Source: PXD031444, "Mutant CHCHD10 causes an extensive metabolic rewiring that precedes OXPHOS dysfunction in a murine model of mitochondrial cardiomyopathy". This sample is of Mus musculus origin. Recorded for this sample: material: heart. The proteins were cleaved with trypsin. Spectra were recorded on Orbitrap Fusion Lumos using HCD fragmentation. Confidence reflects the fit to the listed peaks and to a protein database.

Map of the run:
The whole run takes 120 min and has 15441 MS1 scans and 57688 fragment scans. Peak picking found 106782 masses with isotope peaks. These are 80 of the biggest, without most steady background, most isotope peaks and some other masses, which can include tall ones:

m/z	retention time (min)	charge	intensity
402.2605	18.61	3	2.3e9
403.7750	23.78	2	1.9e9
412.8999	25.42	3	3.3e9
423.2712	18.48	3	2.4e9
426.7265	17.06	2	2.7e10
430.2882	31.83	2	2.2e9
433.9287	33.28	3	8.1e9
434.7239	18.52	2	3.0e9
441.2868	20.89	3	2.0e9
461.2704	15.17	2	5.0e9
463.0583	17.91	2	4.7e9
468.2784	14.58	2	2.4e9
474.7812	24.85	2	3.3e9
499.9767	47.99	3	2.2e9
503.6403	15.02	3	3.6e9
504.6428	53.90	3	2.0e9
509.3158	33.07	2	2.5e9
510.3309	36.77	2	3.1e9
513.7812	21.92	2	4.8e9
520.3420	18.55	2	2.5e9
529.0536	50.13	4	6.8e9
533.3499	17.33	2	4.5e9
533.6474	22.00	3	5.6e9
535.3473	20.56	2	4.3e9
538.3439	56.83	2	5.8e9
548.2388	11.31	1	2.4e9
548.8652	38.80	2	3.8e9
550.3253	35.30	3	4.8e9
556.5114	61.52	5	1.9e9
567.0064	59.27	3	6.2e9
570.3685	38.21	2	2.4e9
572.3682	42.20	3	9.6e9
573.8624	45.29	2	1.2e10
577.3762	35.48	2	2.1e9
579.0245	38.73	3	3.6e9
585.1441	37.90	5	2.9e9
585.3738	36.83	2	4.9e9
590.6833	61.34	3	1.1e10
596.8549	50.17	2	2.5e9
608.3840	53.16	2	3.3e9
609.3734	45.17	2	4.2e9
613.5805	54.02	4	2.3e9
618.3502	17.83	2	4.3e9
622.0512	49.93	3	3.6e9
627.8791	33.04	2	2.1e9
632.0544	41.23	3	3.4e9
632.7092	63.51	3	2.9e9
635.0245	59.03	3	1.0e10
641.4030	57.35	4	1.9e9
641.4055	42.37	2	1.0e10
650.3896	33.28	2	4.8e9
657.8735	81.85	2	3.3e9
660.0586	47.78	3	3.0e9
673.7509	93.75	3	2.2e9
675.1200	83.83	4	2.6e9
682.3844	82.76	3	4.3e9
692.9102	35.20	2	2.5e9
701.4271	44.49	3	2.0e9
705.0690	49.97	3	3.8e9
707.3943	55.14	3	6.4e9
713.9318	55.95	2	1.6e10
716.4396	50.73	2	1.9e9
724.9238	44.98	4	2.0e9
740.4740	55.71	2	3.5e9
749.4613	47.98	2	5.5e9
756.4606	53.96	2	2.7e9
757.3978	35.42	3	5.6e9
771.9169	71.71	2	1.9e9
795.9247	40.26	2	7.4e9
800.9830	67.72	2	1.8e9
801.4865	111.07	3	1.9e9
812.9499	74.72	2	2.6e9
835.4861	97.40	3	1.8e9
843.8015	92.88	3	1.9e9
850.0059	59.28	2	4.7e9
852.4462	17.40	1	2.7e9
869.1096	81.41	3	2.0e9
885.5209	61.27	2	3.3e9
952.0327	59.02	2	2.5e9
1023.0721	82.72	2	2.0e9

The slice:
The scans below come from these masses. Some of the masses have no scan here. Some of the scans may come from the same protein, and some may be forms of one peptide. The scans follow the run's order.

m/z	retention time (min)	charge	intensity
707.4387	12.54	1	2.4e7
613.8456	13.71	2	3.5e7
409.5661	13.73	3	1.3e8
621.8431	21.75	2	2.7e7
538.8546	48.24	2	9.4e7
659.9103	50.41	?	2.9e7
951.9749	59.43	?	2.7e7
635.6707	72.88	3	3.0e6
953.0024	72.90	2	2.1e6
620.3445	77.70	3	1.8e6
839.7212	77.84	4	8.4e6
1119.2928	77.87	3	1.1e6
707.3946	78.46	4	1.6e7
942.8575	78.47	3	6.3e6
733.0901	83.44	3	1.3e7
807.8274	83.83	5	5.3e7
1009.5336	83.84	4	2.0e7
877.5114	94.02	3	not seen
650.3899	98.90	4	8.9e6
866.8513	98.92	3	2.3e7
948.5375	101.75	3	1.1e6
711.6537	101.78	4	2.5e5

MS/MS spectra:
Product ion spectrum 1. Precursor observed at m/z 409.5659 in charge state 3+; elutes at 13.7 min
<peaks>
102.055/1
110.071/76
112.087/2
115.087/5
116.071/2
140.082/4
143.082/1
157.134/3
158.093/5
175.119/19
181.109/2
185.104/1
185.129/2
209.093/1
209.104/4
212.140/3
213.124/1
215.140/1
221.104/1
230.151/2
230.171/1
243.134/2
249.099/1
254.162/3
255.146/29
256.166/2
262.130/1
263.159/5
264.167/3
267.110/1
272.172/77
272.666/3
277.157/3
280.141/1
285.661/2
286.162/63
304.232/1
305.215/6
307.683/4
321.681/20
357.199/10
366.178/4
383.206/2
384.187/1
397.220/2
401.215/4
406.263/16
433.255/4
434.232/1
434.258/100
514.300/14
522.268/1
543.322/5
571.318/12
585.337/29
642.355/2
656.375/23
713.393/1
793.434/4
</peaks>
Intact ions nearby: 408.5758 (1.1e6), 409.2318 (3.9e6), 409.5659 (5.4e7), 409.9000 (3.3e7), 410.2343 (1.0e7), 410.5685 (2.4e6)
Best candidate: (+304.21)-EHAALEPR [near certain, 99%]
Source protein: Aconitate hydratase, mitochondrial (Aco2, Q99KI0)
Peak labels:
434.26 → b1
272.17 → y2
110.07 → H immonium
286.16 → b2²⁺
585.34 → y5
255.15 → y2-NH3
656.38 → y6
321.68 → b3²⁺
175.12 → y1
406.26 → a1
514.30 → y4
571.32 → b2
357.20 → b4²⁺
305.22 → whole tag
158.09 → y1-NH3
543.32 → a2
115.09 → int AA-CO
209.10 → int HA
401.22 → y3
793.43 → y7
157.13 → int AL-CO
254.16 → y2-H2O
277.16 → b2-H2O²⁺
185.13 → int AL
112.09 → R-NH3 immonium
181.11 → int HA-CO
642.36 → b3
243.13 → int LE
397.22 → y7²⁺
383.21 → y3-H2O
256.17 → int AAL
143.08 → int AA
713.39 → b4
102.06 → E immonium
280.14 → int HAA
384.19 → y3-NH3
215.14 → int LE-CO

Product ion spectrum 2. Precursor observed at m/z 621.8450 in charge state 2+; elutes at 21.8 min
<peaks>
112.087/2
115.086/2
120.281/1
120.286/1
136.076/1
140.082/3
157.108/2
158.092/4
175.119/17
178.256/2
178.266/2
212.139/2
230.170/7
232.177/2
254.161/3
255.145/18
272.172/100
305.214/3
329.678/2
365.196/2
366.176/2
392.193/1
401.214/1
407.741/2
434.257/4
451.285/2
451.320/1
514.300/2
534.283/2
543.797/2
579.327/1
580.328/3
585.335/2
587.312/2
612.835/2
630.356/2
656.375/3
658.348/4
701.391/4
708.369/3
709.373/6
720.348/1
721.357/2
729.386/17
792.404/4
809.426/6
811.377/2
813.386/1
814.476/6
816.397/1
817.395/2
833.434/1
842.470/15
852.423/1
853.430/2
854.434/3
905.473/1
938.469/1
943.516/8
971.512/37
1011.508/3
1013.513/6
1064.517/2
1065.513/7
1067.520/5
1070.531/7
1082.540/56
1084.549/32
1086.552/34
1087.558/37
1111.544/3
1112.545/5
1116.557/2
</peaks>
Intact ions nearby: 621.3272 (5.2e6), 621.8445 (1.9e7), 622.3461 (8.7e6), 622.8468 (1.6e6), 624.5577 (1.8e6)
Relative to scan 1, the neutral mass is about 16.00 Da heavier. Shared peaks include that scan's b1, y1, y2, y3, y4, y5 and y6. Moved by the same mass, divided by the ion's charge: that scan's b2 to 587.31, b3 to 658.35, b4 to 729.39, b4²⁺ to 365.20, y7 to 809.43.
Best candidate: (+304.21)-EH(+15.99)AALEPR [very likely, 90%]
Source protein: Aconitate hydratase, mitochondrial (Aco2, Q99KI0)
Peak labels:
272.17 → y2
971.51 → b6
255.15 → y2-NH3
729.39 → b4
175.12 → y1
842.47 → b5
943.52 → a6
814.48 → a5
809.43 → y7
658.35 → b3
792.40 → y7-NH3
158.09 → y1-NH3
701.39 → a4
434.26 → b1
656.38 → y6
254.16 → y2-H2O
305.21 → whole tag
587.31 → b2
112.09 → R-NH3 immonium
630.36 → a3
612.84 → p-H2O²⁺
514.30 → y4
157.11 → y1-H2O
365.20 → b4²⁺
585.34 → y5
401.21 → y3

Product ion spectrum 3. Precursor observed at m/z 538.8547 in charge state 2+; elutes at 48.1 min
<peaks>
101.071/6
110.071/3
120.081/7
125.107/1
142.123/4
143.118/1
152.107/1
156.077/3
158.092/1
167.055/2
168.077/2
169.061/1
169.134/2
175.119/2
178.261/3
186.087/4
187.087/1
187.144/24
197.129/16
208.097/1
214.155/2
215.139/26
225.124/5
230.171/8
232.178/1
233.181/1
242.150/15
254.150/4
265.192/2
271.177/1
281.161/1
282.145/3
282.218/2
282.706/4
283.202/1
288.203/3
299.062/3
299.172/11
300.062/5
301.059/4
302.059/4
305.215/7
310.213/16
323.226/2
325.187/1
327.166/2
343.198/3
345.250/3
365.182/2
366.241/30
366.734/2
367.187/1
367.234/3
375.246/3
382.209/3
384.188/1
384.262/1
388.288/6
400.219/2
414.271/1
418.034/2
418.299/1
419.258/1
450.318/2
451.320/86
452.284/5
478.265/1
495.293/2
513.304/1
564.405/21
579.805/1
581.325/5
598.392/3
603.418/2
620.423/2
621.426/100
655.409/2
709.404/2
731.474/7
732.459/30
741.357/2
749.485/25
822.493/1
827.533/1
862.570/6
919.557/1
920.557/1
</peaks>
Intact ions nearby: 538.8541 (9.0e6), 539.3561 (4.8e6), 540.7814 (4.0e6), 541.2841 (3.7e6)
Best candidate: LTIQGLK(+304.21) [near certain, 98%]
Source protein: Aconitate hydratase, mitochondrial (Aco2, Q99KI0)
Peak labels:
621.43 → y3
451.32 → y1
732.46 → y4-NH3
215.14 → b2
749.49 → y4
187.14 → a2
564.41 → y2
197.13 → b2-H2O
310.21 → b3-H2O
242.15 → int IQ
299.17 → int IQG
731.47 → y4-H2O
305.22 → whole tag
101.07 → Q immonium
862.57 → y5
186.09 → int QG
343.20 → int TIQ
375.25 → y4²⁺
495.29 → b5-H2O
400.22 → int TIQG
366.73 → y4-NH3²⁺
603.42 → y3-H2O
214.16 → int IQ-CO
325.19 → int TIQ-H2O
158.09 → int QG-CO
513.30 → b5

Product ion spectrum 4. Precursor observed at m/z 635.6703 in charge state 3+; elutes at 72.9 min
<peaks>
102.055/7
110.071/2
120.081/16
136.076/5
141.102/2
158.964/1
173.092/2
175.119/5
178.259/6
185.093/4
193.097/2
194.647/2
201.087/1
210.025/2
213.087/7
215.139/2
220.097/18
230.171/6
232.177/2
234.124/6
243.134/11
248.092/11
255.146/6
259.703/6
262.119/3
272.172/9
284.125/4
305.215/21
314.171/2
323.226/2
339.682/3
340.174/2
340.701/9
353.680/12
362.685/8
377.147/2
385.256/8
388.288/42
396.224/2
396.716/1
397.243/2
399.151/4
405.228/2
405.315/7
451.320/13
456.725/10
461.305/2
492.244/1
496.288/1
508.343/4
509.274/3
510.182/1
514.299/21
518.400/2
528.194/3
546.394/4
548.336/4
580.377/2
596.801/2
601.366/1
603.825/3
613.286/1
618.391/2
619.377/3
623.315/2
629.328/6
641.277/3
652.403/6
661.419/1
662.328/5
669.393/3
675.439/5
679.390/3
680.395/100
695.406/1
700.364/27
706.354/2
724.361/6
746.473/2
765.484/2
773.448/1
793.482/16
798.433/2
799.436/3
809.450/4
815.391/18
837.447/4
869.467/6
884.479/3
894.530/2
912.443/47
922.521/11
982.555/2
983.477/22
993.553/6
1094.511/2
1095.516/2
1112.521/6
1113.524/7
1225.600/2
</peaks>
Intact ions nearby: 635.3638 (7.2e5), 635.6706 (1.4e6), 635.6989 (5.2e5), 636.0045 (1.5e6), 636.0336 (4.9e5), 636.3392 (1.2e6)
Best candidate: (+304.21)-FK(+100.02)LEAPDADELPR [very likely, 90%]
Source protein: Aconitate hydratase, mitochondrial (Aco2, Q99KI0)
Peak labels:
680.40 → b2
912.44 → y8
700.36 → y6
983.48 → y9
305.22 → whole tag
514.30 → y4
815.39 → y7
120.08 → F immonium
793.48 → b3
922.52 → b4
243.13 → int LE
456.73 → y8²⁺
340.70 → b2²⁺
272.17 → y2
385.26 → y3
1113.52 → y10+i
213.09 → int PD
102.06 → E immonium
1112.52 → y10
652.40 → a2
629.33 → y5
255.15 → y2-NH3
993.55 → b5
175.12 → y1
284.13 → int APD
399.15 → int PDAD
185.09 → int PD-CO
528.19 → int PDADE
641.28 → int PDADEL
397.24 → b3²⁺
1095.52 → y10-H2O+i
215.14 → int LE-CO
765.48 → a3
173.09 → int EA-CO
894.53 → a4
1094.51 → y10-H2O
1225.60 → y11
314.17 → int LEA
492.24 → y9²⁺
201.09 → int EA
496.29 → y4-H2O

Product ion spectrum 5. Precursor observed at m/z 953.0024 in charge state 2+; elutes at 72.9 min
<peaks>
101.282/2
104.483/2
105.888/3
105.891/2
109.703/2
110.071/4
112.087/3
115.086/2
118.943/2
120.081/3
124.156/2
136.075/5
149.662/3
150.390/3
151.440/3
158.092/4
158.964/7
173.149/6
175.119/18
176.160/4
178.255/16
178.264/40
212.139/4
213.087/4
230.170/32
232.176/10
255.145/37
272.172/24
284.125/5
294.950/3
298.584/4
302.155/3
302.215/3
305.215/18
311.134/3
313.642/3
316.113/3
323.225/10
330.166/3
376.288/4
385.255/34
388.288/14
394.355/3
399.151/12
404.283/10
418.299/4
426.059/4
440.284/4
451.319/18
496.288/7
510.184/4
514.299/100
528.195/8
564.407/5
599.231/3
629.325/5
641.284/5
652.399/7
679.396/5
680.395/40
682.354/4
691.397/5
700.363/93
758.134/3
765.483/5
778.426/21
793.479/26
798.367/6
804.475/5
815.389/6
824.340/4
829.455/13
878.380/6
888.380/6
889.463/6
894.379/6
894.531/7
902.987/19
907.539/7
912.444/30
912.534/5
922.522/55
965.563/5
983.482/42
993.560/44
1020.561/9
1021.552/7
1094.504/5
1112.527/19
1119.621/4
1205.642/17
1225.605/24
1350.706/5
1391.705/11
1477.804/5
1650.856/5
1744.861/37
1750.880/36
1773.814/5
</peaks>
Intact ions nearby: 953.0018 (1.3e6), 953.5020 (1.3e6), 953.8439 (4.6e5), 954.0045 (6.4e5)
The same neutral mass as scan 4, in a different charge state and at about the same time. The peaks in common include that scan's y4, y5, y6, y7, y8, y9, y10 and y11.
Best candidate: (+304.21)-FK(+100.02)LEAPDADELPR [very likely, 90%]
Source protein: Aconitate hydratase, mitochondrial (Aco2, Q99KI0)
Peak labels:
514.30 → y4
700.36 → y6
922.52 → b4
993.56 → b5
983.48 → y9
680.40 → b2
255.15 → y2-NH3
385.26 → y3
912.44 → y8
793.48 → b3
272.17 → y2
1225.61 → y11
1112.53 → y10
175.12 → y1
305.22 → whole tag
1205.64 → b7
399.15 → int PDAD
1391.71 → b9
528.20 → int PDADE
652.40 → a2
496.29 → y4-H2O
894.53 → a4
798.37 → y7-NH3
815.39 → y7
965.56 → a5
629.33 → y5
284.13 → int APD
1094.50 → y10-H2O
765.48 → a3
158.09 → y1-NH3
682.35 → y6-H2O
213.09 → int PD
120.08 → F immonium
316.11 → int ADE
112.09 → R-NH3 immonium

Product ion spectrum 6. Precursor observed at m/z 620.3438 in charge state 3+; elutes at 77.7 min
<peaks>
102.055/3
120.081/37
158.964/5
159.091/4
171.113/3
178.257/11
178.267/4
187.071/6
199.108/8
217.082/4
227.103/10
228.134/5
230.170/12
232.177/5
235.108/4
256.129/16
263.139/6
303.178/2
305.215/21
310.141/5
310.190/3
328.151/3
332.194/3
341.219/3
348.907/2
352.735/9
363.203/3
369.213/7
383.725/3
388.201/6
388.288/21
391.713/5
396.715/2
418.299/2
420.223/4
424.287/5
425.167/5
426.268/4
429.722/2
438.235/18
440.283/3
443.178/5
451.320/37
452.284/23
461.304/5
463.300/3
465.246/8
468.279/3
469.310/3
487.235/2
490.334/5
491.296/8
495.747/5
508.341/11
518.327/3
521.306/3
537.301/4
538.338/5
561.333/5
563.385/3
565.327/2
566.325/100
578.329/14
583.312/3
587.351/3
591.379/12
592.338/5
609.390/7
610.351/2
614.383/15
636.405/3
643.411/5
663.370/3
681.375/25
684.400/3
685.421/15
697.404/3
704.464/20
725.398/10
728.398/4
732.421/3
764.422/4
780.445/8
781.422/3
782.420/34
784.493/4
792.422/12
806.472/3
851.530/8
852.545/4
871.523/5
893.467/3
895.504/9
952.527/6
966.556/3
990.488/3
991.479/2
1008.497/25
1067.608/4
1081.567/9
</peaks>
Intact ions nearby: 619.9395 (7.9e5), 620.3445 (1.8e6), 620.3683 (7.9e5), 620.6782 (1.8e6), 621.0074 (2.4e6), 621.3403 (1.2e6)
Best candidate: (+304.21)-FNPETDFLT(-18.01)GK(+304.21) [likely, 70%]
Source protein: Aconitate hydratase, mitochondrial (Aco2, Q99KI0), if the peptide is right
Peak labels:
566.33 → b2
120.08 → F immonium
451.32 → y1
1008.50 → b6
452.28 → b1
305.22 → whole tag
704.46 → y4
792.42 → b4
591.38 → y3
508.34 → y2
352.74 → y4²⁺
851.53 → y5
538.34 → a2
443.18 → int PETD
310.14 → int PET-H2O
490.33 → y2-H2O
424.29 → a1
1067.61 → y7
426.27 → y5²⁺
764.42 → a4
328.15 → int PET
102.06 → E immonium
966.56 → y6
893.47 → b5
990.49 → b6-H2O
991.48 → b6-NH3

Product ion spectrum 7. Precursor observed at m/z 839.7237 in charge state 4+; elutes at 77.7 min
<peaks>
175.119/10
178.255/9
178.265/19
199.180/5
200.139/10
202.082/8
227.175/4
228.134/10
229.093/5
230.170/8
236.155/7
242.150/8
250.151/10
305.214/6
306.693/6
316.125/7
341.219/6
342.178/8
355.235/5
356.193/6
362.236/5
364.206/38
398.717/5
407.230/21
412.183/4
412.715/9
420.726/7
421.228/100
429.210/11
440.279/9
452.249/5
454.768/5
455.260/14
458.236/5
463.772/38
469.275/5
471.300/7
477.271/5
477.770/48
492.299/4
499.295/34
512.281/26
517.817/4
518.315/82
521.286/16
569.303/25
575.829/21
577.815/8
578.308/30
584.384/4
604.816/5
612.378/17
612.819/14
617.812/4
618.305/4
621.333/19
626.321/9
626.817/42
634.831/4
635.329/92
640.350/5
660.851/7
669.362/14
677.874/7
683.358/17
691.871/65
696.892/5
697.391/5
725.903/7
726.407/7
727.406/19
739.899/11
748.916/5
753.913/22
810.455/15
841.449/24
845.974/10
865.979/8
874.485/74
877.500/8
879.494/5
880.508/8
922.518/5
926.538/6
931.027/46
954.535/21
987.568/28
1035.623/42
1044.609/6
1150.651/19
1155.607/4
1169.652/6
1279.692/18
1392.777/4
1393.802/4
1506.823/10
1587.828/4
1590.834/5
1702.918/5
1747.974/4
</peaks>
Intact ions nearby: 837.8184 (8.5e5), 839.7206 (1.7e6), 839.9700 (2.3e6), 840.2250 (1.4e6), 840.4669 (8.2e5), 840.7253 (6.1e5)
Best candidate: (+304.21)-GHLDNISNNLLIGAINIEN(+0.98)GK(+304.21)ANSVR [near certain, 99%]
Source protein: Aconitate hydratase, mitochondrial (Aco2, Q99KI0)
Peak labels:
421.23 → b5²⁺
635.33 → b9²⁺
518.32 → y7²⁺
874.49 → y14²⁺
691.87 → b10²⁺
477.77 → b6²⁺
931.03 → y15²⁺
626.82 → b9-NH3²⁺
1035.62 → y7
364.21 → b4²⁺
499.30 → b2
578.31 → b8²⁺
987.57 → y16²⁺
512.28 → b7-H2O²⁺
569.30 → b8-H2O²⁺
841.45 → b5
753.91 → y11²⁺
954.54 → b6
575.83 → y8²⁺
727.41 → b4
1150.65 → y8
1279.69 → y9
612.38 → b3
683.36 → b10-NH3²⁺
521.29 → b7²⁺
810.46 → y12²⁺
455.26 → int NNLL
429.21 → int NISN
739.90 → b11-NH3²⁺
228.13 → int NI
200.14 → int NI-CO
845.97 → y13²⁺
1506.82 → y11
250.15 → b2²⁺
175.12 → y1
412.72 → b5-NH3²⁺
626.32 → b9-H2O²⁺
202.08 → int SN
865.98 → y14-NH3²⁺
242.15 → int IGA
342.18 → int NNL
471.30 → a2
316.13 → int SNN
306.69 → b3²⁺
926.54 → a6
305.21 → whole tag
341.22 → int NLL
356.19 → int GAIN
697.39 → y10²⁺+i
640.35 → y9²⁺
362.24 → b1
696.89 → y10²⁺
229.09 → int NN
355.24 → int LIGA
199.18 → int LL-CO
922.52 → y15-NH3²⁺
458.24 → y4-NH3
1155.61 → b8
227.18 → int LL
1747.97 → y14
1392.78 → y10
584.38 → a3

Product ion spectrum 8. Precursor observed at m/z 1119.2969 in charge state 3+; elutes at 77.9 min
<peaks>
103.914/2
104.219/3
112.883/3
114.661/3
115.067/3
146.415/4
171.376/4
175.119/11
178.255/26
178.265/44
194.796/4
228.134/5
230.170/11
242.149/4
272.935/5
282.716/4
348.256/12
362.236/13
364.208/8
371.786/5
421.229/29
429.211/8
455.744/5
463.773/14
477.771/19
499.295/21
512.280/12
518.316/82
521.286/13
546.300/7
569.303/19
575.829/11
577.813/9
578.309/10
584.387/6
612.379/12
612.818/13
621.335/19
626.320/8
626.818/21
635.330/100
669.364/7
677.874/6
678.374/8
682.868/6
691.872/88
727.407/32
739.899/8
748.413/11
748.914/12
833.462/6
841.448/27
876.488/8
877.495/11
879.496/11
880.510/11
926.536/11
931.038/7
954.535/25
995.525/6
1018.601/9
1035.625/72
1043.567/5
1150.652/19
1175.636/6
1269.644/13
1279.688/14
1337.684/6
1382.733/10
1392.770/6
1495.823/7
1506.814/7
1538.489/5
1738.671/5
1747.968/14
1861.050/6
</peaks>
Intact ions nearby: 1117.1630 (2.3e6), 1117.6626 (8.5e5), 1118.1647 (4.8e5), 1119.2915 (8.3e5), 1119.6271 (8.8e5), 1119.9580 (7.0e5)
Same neutral mass as scan 7, in a different charge state and at about the same time. The peaks in common include that scan's y7, y7²⁺, y8, y8²⁺, y9, y10, y11 and y14.
Best candidate: (+304.21)-GHLDNISNNLLIGAINIEN(+0.98)GK(+304.21)ANSVR [near certain, 99%]
Source protein: Aconitate hydratase, mitochondrial (Aco2, Q99KI0)
Peak labels:
635.33 → b9²⁺
691.87 → b10²⁺
518.32 → y7²⁺
1035.63 → y7
727.41 → b4
421.23 → b5²⁺
841.45 → b5
954.54 → b6
626.82 → b9-NH3²⁺
499.30 → b2
1150.65 → y8
569.30 → b8-H2O²⁺
477.77 → b6²⁺
1747.97 → y14
1279.69 → y9
362.24 → b1
521.29 → b7²⁺
1269.64 → b9
612.38 → b3
748.91 → b11²⁺+i
512.28 → b7-H2O²⁺
926.54 → a6
748.41 → b11²⁺
575.83 → y8²⁺
175.12 → y1
1382.73 → b10
578.31 → b8²⁺
1018.60 → y7-NH3
364.21 → b4²⁺
739.90 → b11-NH3²⁺
626.32 → b9-H2O²⁺
429.21 → int NISN
546.30 → y5
1495.82 → b11
1506.81 → y11
682.87 → b10-H2O²⁺
1392.77 → y10
1861.05 → y15
584.39 → a3
833.46 → b13²⁺
228.13 → int NI
242.15 → int IGA

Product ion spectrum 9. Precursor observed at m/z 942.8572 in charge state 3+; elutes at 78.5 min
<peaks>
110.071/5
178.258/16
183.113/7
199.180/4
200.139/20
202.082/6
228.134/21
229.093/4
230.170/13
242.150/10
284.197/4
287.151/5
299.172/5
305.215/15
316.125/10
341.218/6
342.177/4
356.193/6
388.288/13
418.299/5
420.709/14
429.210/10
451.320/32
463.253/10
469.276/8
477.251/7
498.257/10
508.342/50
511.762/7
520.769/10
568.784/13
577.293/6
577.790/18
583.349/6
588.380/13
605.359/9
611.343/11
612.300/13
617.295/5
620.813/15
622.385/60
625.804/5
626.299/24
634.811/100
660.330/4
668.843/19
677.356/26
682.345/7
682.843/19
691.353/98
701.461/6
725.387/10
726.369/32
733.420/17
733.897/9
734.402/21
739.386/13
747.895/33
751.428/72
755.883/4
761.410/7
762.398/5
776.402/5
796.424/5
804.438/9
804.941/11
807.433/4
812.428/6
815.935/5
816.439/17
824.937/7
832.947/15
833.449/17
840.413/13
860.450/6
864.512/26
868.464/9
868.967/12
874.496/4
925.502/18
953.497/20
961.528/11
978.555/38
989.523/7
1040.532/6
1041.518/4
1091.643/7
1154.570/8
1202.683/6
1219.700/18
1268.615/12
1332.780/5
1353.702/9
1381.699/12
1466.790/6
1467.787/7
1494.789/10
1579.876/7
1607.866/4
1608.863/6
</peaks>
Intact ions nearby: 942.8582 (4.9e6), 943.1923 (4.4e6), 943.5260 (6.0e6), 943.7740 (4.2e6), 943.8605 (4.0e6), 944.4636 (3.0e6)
Best candidate: FRGHLDNISNNLLIGAINIENGK(+304.21) [near certain, 99%]
Source protein: Aconitate hydratase, mitochondrial (Aco2, Q99KI0)
Peak labels:
634.81 → b11²⁺
691.35 → b12²⁺
751.43 → y4
622.39 → y3
508.34 → y2
978.56 → y6
747.90 → b13²⁺
451.32 → y1
726.37 → b6
864.51 → y5
626.30 → b11-NH3²⁺
228.13 → int NI
734.40 → y4-NH3
953.50 → b8
200.14 → int NI-CO
682.84 → b12-NH3²⁺
1219.70 → y9
577.79 → b10²⁺
925.50 → a8
733.42 → y4-H2O
833.45 → b15²⁺+i
305.22 → whole tag
832.95 → b15²⁺
420.71 → b7²⁺
840.41 → b7
568.78 → b10-H2O²⁺
739.39 → b13-NH3²⁺
1268.62 → b11
1381.70 → b12
868.97 → b16²⁺+i
961.53 → y6-NH3
804.94 → b14²⁺+i
611.34 → b5
1494.79 → b13
242.15 → int IGA
498.26 → b4
520.77 → b9²⁺
316.13 → int SNN
429.21 → int NISN
605.36 → y3-NH3
804.44 → b14²⁺
1353.70 → a12
868.46 → b16²⁺
1154.57 → b10
1091.64 → y7
682.35 → b12-H2O²⁺
511.76 → b9-H2O²⁺
477.25 → b8²⁺
1579.88 → a14
1467.79 → a13+i
1040.53 → b9
583.35 → a5
1608.86 → b14+i
356.19 → int GAIN
202.08 → int SN
341.22 → int NLL
1466.79 → a13
299.17 → int AIN
625.80 → b11-H2O²⁺
287.15 → b2-NH3
110.07 → H immonium
1332.78 → y10
229.09 → int NN
342.18 → int NNL
284.20 → int LIG
1607.87 → b14

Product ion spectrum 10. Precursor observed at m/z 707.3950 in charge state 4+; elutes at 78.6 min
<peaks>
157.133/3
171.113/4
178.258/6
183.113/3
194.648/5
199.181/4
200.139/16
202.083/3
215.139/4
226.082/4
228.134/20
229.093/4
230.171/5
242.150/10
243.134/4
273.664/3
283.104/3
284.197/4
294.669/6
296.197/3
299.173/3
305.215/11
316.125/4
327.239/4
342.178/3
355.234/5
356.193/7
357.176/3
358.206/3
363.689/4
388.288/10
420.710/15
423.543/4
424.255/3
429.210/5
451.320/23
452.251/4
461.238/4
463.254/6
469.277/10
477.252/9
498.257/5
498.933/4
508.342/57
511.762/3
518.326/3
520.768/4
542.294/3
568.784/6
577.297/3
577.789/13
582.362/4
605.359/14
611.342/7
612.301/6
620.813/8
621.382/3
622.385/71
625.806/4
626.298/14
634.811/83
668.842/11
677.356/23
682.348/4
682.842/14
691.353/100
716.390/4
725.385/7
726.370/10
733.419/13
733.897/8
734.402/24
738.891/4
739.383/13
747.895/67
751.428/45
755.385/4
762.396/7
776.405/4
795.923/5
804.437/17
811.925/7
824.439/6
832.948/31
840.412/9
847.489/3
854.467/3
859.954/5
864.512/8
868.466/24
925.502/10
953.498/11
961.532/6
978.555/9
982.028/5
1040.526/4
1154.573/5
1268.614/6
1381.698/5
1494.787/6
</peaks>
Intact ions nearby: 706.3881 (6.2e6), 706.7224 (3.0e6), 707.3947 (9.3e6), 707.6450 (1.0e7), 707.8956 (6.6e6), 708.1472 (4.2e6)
The same neutral mass as scan 9, at another charge and at about the same time. Recurring here: scan 9's b15²⁺, b16²⁺, y1, y2, y3, y4, y5 and y6.
Best candidate: FRGHLDNISNNLLIGAINIENGK(+304.21) [near certain, 99%]
Source protein: Aconitate hydratase, mitochondrial (Aco2, Q99KI0)
Peak labels:
691.35 → b12²⁺
634.81 → b11²⁺
622.39 → y3
747.90 → b13²⁺
508.34 → y2
751.43 → y4
832.95 → b15²⁺
734.40 → y4-NH3
868.47 → b16²⁺
451.32 → y1
228.13 → int NI
804.44 → b14²⁺
200.14 → int NI-CO
420.71 → b7²⁺
682.84 → b12-NH3²⁺
605.36 → y3-NH3
626.30 → b11-NH3²⁺
733.42 → y4-H2O
577.79 → b10²⁺
739.38 → b13-NH3²⁺
953.50 → b8
305.22 → whole tag
726.37 → b6
925.50 → a8
242.15 → int IGA
840.41 → b7
978.56 → y6
477.25 → b8²⁺
864.51 → y5
611.34 → b5
356.19 → int GAIN
1494.79 → b13
961.53 → y6-NH3
1268.61 → b11
568.78 → b10-H2O²⁺
824.44 → b15-NH3²⁺
859.95 → b16-NH3²⁺
355.23 → int LIGA
498.26 → b4
795.92 → b14-NH3²⁺
1381.70 → b12
429.21 → int NISN
982.03 → b18²⁺
1154.57 → b10
520.77 → b9²⁺
171.11 → int IG
498.93 → b13³⁺
363.69 → b6²⁺
243.13 → int IE
625.81 → b11-H2O²⁺
461.24 → b12³⁺
738.89 → b13-H2O²⁺
682.35 → b12-H2O²⁺
316.13 → int SNN
284.20 → int LIG
423.54 → b11³⁺
1040.53 → b9
229.09 → int NN
215.14 → int IE-CO
357.18 → int NIE
511.76 → b9-H2O²⁺
299.17 → int AIN
847.49 → y5-NH3
342.18 → int NNL
202.08 → int SN

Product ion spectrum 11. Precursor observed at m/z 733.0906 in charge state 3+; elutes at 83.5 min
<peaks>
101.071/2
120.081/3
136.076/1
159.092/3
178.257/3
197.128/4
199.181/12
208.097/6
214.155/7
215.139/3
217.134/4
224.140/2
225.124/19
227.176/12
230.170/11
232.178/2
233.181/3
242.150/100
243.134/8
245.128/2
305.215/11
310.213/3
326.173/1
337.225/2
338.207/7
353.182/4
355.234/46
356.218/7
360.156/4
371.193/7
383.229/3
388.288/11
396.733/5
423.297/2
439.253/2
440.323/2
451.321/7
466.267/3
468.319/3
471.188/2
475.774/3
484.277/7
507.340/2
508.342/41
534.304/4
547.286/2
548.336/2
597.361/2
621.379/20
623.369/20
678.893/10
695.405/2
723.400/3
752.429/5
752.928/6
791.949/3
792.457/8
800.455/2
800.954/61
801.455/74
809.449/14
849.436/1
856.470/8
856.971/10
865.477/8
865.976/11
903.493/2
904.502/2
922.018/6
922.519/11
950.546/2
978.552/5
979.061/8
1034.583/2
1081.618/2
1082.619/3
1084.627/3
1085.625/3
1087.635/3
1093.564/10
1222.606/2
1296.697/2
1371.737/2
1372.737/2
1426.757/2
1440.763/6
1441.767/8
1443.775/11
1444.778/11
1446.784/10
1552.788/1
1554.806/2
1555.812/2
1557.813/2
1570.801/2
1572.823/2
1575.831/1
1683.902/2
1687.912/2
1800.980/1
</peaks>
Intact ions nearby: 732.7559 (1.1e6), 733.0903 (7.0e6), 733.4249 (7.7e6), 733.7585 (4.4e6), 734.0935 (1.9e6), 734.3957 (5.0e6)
Best candidate: LQLLEPFDK(+304.21)WDGK(+304.21) [near certain, 99%]
Source protein: Aconitate hydratase, mitochondrial (Aco2, Q99KI0)
Peak labels:
242.15 → b2
801.46 → y8²⁺+i
800.95 → y8²⁺
355.23 → b3
508.34 → y2
621.38 → y5²⁺
623.37 → y3
225.12 → b2-NH3
809.45 → y4
227.18 → int LL
199.18 → int LL-CO
922.52 → y10²⁺+i
865.98 → y9²⁺+i
305.22 → whole tag
678.89 → y6²⁺
856.97 → y9-H2O²⁺+i
1093.56 → int PFDK(+304.21)WD
979.06 → y11²⁺+i
243.13 → int LE
856.47 → y9-H2O²⁺
792.46 → int PFDK(+304.21)
865.48 → y9²⁺
214.16 → a2
484.28 → int QLLE
356.22 → int LLE
338.21 → b3-NH3
451.32 → y1
922.02 → y10²⁺
752.93 → y7²⁺+i
978.55 → y11²⁺
752.43 → y7²⁺
217.13 → int PF-CO
360.16 → int PFD
215.14 → int LE-CO
468.32 → b4
120.08 → F immonium
791.95 → y8-H2O²⁺
159.09 → W immonium
440.32 → a4
224.14 → b2-H2O
695.41 → int FDK(+304.21)
597.36 → b5
245.13 → int PF
337.23 → b3-H2O
101.07 → Q immonium
548.34 → int DK(+304.21)

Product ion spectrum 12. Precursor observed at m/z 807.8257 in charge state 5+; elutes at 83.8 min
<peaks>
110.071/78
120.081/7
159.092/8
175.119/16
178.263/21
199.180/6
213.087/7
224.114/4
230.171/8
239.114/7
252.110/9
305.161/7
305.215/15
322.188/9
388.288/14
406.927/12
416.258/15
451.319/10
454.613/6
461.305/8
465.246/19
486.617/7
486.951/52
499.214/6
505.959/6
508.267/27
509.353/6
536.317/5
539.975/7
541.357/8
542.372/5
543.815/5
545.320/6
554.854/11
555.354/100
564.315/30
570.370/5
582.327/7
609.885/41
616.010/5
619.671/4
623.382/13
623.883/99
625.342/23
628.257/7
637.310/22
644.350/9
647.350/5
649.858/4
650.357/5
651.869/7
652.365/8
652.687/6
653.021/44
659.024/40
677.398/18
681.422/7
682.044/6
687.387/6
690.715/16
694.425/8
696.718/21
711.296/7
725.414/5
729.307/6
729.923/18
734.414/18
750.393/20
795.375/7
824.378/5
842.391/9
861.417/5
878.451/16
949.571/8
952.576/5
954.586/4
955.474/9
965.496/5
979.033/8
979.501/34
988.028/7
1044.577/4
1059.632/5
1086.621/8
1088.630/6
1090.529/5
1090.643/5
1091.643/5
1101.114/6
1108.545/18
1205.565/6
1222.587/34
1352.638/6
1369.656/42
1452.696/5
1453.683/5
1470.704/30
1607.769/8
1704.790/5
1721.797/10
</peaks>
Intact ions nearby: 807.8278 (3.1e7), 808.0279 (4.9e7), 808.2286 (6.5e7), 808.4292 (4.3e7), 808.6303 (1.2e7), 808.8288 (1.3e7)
Best candidate: (+304.21)-C(+57.02)VIK(+304.21)HPN(+0.98)GTQETILLNHTFNETQIEWFR [very likely, 95%]
Source protein: Aconitate hydratase, mitochondrial (Aco2, Q99KI0)
Peak labels:
555.35 → b4²⁺
623.88 → b5²⁺
110.07 → H immonium
486.95 → b7³⁺
1369.66 → y10
659.02 → b12³⁺
979.50 → y7
1222.59 → y9
564.32 → b2
1470.70 → y11
508.27 → y3
625.34 → b11³⁺
637.31 → y4
696.72 → b13³⁺
750.39 → y5
465.25 → b1
734.41 → b14³⁺
729.92 → b7²⁺
1108.55 → y8
677.40 → b3
175.12 → y1
878.45 → y6
416.26 → b5³⁺
305.22 → whole tag
1721.80 → y13
322.19 → y2
252.11 → int NH
979.03 → b12-H2O²⁺
159.09 → W immonium
1607.77 → y12
988.03 → b12²⁺
120.08 → F immonium
582.33 → b10³⁺
795.38 → y12-H2O²⁺
239.11 → int HT
213.09 → int PN(+0.98)
628.26 → int PN(+0.98)GTQE
305.16 → y2-NH3
499.21 → int PN(+0.98)GTQ
505.96 → b8³⁺
1101.11 → b14²⁺
1352.64 → y10-NH3
1205.57 → y9-NH3
1090.53 → y8-H2O
1453.68 → y11-NH3
1452.70 → y11-H2O
542.37 → int K(+304.21)H-CO
536.32 → a2
1704.79 → y13-NH3
570.37 → int K(+304.21)H
1044.58 → b13²⁺
224.11 → int NH-CO

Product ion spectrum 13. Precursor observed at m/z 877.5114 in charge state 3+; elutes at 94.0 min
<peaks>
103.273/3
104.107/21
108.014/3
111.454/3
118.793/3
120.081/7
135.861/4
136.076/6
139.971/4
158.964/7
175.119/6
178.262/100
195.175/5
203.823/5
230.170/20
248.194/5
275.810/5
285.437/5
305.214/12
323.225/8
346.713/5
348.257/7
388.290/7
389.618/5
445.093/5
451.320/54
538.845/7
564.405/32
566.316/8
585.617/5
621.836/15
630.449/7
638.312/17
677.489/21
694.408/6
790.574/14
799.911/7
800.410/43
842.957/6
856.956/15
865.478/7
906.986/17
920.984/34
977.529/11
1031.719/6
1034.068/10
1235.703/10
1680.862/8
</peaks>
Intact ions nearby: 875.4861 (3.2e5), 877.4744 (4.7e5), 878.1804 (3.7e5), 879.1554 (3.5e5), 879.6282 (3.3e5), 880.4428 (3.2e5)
Best candidate: (+304.21)-W(+31.99)DGK(+304.21)DLEDLQILIK(+304.21) [very likely, 90%]
Source protein: Aconitate hydratase, mitochondrial (Aco2, Q99KI0)
Peak labels:
451.32 → y1
800.41 → b8²⁺
920.98 → b10²⁺
564.41 → y2
677.49 → y3
638.31 → b2
856.96 → b9²⁺
621.84 → b5²⁺
790.57 → y4
305.21 → whole tag
977.53 → b11²⁺
1034.07 → b12²⁺
1031.72 → y6

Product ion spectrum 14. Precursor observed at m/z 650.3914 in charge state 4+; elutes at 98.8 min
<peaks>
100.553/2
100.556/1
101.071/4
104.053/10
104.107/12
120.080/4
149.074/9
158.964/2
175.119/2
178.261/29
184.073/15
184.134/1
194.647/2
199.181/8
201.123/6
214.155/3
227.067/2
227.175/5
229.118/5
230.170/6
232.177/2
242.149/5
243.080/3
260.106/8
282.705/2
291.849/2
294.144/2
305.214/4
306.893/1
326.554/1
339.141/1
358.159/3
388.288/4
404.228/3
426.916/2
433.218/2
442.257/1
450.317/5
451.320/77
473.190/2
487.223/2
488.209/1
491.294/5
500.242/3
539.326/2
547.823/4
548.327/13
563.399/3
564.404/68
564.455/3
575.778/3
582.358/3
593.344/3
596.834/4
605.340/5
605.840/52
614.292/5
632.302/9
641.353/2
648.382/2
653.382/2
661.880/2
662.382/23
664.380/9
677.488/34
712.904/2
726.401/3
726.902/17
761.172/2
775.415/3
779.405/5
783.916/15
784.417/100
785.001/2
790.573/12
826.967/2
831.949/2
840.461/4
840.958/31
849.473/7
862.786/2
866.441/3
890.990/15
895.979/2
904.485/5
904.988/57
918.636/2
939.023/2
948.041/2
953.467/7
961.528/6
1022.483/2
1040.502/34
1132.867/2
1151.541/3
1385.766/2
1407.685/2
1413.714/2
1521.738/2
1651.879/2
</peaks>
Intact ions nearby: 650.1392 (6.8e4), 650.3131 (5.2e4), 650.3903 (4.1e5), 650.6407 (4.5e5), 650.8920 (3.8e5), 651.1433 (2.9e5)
Compared with scan 13, the neutral mass is about 31.98 Da lighter. Shared peaks include scan 13's y1, y2, y3 and y4. Shifted by that mass, divided by the ion's charge: that scan's b5²⁺ to 605.84, b8²⁺ to 784.42, b9²⁺ to 840.96, b10²⁺ to 904.99, b11²⁺ to 961.53.
Best candidate: (+304.21)-WDGK(+304.21)DLEDLQILIK(+304.21) [near certain, 99%]
Source protein: Aconitate hydratase, mitochondrial (Aco2, Q99KI0)
Peak labels:
784.42 → b8²⁺
451.32 → y1
564.40 → y2
904.99 → b10²⁺
605.84 → b5²⁺
677.49 → y3
840.96 → b9²⁺
662.38 → b6²⁺
726.90 → b7²⁺
548.33 → b4²⁺
790.57 → y4
199.18 → int IL-CO
961.53 → b11²⁺
201.12 → int DL-CO
227.18 → int IL
242.15 → int LQ
229.12 → int DL
491.29 → b1
596.83 → b5-H2O²⁺
305.21 → whole tag
101.07 → Q immonium
358.16 → int DLE
775.42 → b8-H2O²⁺
214.16 → int LQ-CO
918.64 → y5
895.98 → b10-H2O²⁺
282.71 → y2²⁺
831.95 → b9-H2O²⁺
473.19 → int DLED
653.38 → b6-H2O²⁺
539.33 → b4-H2O²⁺

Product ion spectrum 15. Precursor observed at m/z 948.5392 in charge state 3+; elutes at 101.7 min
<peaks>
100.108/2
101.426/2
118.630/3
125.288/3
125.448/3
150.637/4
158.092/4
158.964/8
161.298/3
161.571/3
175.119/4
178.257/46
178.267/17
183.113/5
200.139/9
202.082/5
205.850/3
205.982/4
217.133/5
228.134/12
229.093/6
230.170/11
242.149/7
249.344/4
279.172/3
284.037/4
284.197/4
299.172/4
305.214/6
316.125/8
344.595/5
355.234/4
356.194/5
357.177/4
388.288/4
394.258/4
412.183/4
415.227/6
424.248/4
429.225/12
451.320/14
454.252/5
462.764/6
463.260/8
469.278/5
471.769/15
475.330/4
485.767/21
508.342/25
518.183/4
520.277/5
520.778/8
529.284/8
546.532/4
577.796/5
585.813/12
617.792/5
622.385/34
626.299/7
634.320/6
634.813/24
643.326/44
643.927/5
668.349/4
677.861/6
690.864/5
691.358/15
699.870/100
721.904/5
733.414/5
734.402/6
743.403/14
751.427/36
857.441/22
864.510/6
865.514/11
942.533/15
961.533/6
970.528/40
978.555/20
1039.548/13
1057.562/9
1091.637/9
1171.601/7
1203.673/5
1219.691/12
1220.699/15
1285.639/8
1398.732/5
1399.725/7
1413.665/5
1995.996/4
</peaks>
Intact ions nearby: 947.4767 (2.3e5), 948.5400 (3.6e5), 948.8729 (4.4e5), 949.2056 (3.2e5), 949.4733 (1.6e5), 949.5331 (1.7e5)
Relative to scan 10, the neutral mass is about 17.04 Da heavier. Recurring here: scan 10's y1, y2, y3, y4, y5 and y6. Shifted by that mass, divided by the ion's charge: that scan's b6 to 743.40 (b4 here), b7 to 857.44 (b5 here), b7²⁺ to 429.23 (b5²⁺ here), b8 to 970.53 (b6 here), b8²⁺ to 485.77 (b6²⁺ here).
Best candidate: (+304.21)-GH(+15.99)LDNISNNLLIGAINIENGK(+304.21) [likely, 70%]
Source protein: Aconitate hydratase, mitochondrial (Aco2, Q99KI0), if the peptide is right
Peak labels:
699.87 → b10²⁺
643.33 → b9²⁺
970.53 → b6
751.43 → y4
622.39 → y3
508.34 → y2
634.81 → b9-NH3²⁺
857.44 → b5
485.77 → b6²⁺
978.56 → y6
691.36 → b10-NH3²⁺
1220.70 → y9+i
942.53 → p-H2O³⁺
451.32 → y1
743.40 → b4
1039.55 → b7-H2O
1219.69 → y9
429.23 → b5²⁺
228.13 → int NI
200.14 → int NI-CO
1057.56 → b7
1091.64 → y7
316.13 → int SNN
1285.64 → b9
529.28 → b7²⁺
242.15 → int IGA
1171.60 → b8
1399.73 → b10+i
864.51 → y5
229.09 → int NN
734.40 → y4-NH3
634.32 → b9-H2O²⁺
305.21 → whole tag
961.53 → y6-NH3
733.41 → y4-H2O
356.19 → int GAIN
1398.73 → b10
520.28 → b7-H2O²⁺
690.86 → b10-H2O²⁺
577.80 → b8-NH3²⁺
202.08 → int SN
355.23 → int LIGA
424.25 → y5-NH3²⁺
284.20 → int LIG
299.17 → int AIN
357.18 → int NIE

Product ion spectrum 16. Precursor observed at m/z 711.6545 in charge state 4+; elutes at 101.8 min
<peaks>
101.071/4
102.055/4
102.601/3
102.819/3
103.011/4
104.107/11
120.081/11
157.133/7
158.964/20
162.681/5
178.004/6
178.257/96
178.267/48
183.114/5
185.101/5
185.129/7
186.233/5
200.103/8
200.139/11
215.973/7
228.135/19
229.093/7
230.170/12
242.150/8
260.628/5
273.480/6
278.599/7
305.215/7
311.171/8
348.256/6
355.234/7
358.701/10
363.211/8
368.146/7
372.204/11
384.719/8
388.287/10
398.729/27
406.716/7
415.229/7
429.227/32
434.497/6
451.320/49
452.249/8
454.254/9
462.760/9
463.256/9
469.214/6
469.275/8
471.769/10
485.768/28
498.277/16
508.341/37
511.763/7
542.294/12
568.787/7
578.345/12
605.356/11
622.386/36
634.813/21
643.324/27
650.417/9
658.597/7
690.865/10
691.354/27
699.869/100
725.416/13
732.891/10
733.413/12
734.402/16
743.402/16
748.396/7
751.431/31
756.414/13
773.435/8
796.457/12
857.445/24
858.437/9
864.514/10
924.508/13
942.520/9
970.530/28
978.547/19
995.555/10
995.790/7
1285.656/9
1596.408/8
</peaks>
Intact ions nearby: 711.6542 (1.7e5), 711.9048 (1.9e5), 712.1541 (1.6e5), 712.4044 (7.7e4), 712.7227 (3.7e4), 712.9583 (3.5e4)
Relative to scan 10, this peptide measures about 17.04 Da heavier. Shared peaks include scan 10's y1, y2, y3, y4, y5 and y6. Moved by the same mass, divided by the ion's charge: that scan's b6 to 743.40 (b4 here), b6²⁺ to 372.20 (b4²⁺ here), b7 to 857.45 (b5 here), b7²⁺ to 429.23 (b5²⁺ here), b8 to 970.53 (b6 here).
Best candidate: (+304.21)-GH(+15.99)LDNISNNLLIGAINIENGK(+304.21) [likely, 70%]
Source protein: Aconitate hydratase, mitochondrial (Aco2, Q99KI0), if the peptide is right
Peak labels:
699.87 → b10²⁺
451.32 → y1
508.34 → y2
622.39 → y3
429.23 → b5²⁺
751.43 → y4
485.77 → b6²⁺
970.53 → b6
691.35 → b10-NH3²⁺
643.32 → b9²⁺
857.45 → b5
634.81 → b9-NH3²⁺
978.55 → y6
228.14 → int NI
743.40 → b4
734.40 → y4-NH3
756.41 → b11²⁺
733.41 → y4-H2O
605.36 → y3-NH3
372.20 → b4²⁺
200.14 → int NI-CO
690.87 → b10-H2O²⁺
864.51 → y5
1285.66 → b9
242.15 → int IGA
185.13 → int AI
355.23 → int LIGA
305.22 → whole tag
157.13 → int AI-CO
229.09 → int NN
102.06 → E immonium

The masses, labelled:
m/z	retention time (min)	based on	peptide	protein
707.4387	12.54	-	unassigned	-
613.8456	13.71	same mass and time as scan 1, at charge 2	(+304.21)-EHAALEPR	Aco2
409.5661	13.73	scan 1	(+304.21)-EHAALEPR	Aco2
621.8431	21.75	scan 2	(+304.21)-EH(+15.99)AALEPR	Aco2
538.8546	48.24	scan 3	LTIQGLK(+304.21)	Aco2
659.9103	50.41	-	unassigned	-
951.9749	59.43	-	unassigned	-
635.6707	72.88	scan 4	(+304.21)-FK(+100.02)LEAPDADELPR	Aco2
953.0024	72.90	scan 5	(+304.21)-FK(+100.02)LEAPDADELPR	Aco2
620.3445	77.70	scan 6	(+304.21)-FNPETDFLT(-18.01)GK(+304.21) (uncertain)	Aco2, if the peptide is right
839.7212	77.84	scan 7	(+304.21)-GHLDNISNNLLIGAINIEN(+0.98)GK(+304.21)ANSVR	Aco2
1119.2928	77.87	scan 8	(+304.21)-GHLDNISNNLLIGAINIEN(+0.98)GK(+304.21)ANSVR	Aco2
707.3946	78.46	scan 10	FRGHLDNISNNLLIGAINIENGK(+304.21)	Aco2
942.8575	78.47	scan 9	FRGHLDNISNNLLIGAINIENGK(+304.21)	Aco2
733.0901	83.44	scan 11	LQLLEPFDK(+304.21)WDGK(+304.21)	Aco2
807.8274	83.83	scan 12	(+304.21)-C(+57.02)VIK(+304.21)HPN(+0.98)GTQETILLNHTFNETQIEWFR	Aco2
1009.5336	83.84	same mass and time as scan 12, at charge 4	(+304.21)-C(+57.02)VIK(+304.21)HPN(+0.98)GTQETILLNHTFNETQIEWFR	Aco2
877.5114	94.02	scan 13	(+304.21)-W(+31.99)DGK(+304.21)DLEDLQILIK(+304.21)	Aco2
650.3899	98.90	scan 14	(+304.21)-WDGK(+304.21)DLEDLQILIK(+304.21)	Aco2
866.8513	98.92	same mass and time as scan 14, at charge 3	(+304.21)-WDGK(+304.21)DLEDLQILIK(+304.21)	Aco2
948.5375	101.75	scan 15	(+304.21)-GH(+15.99)LDNISNNLLIGAINIENGK(+304.21) (uncertain)	Aco2, if the peptide is right
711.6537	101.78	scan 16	(+304.21)-GH(+15.99)LDNISNNLLIGAINIENGK(+304.21) (uncertain)	Aco2, if the peptide is right

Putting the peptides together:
- Scans 1, 2, 3, 4, 5, 7, 8, 9, 10, 11, 12, 13 and 14: 8 peptides of Aconitate hydratase, mitochondrial (Aco2, Q99KI0). These scans cover residues 522-534, 565-587, 606-633, 672-679, 724-730 and 740-767 of its 780 residues. Scans 6, 15 and 16 may belong here too.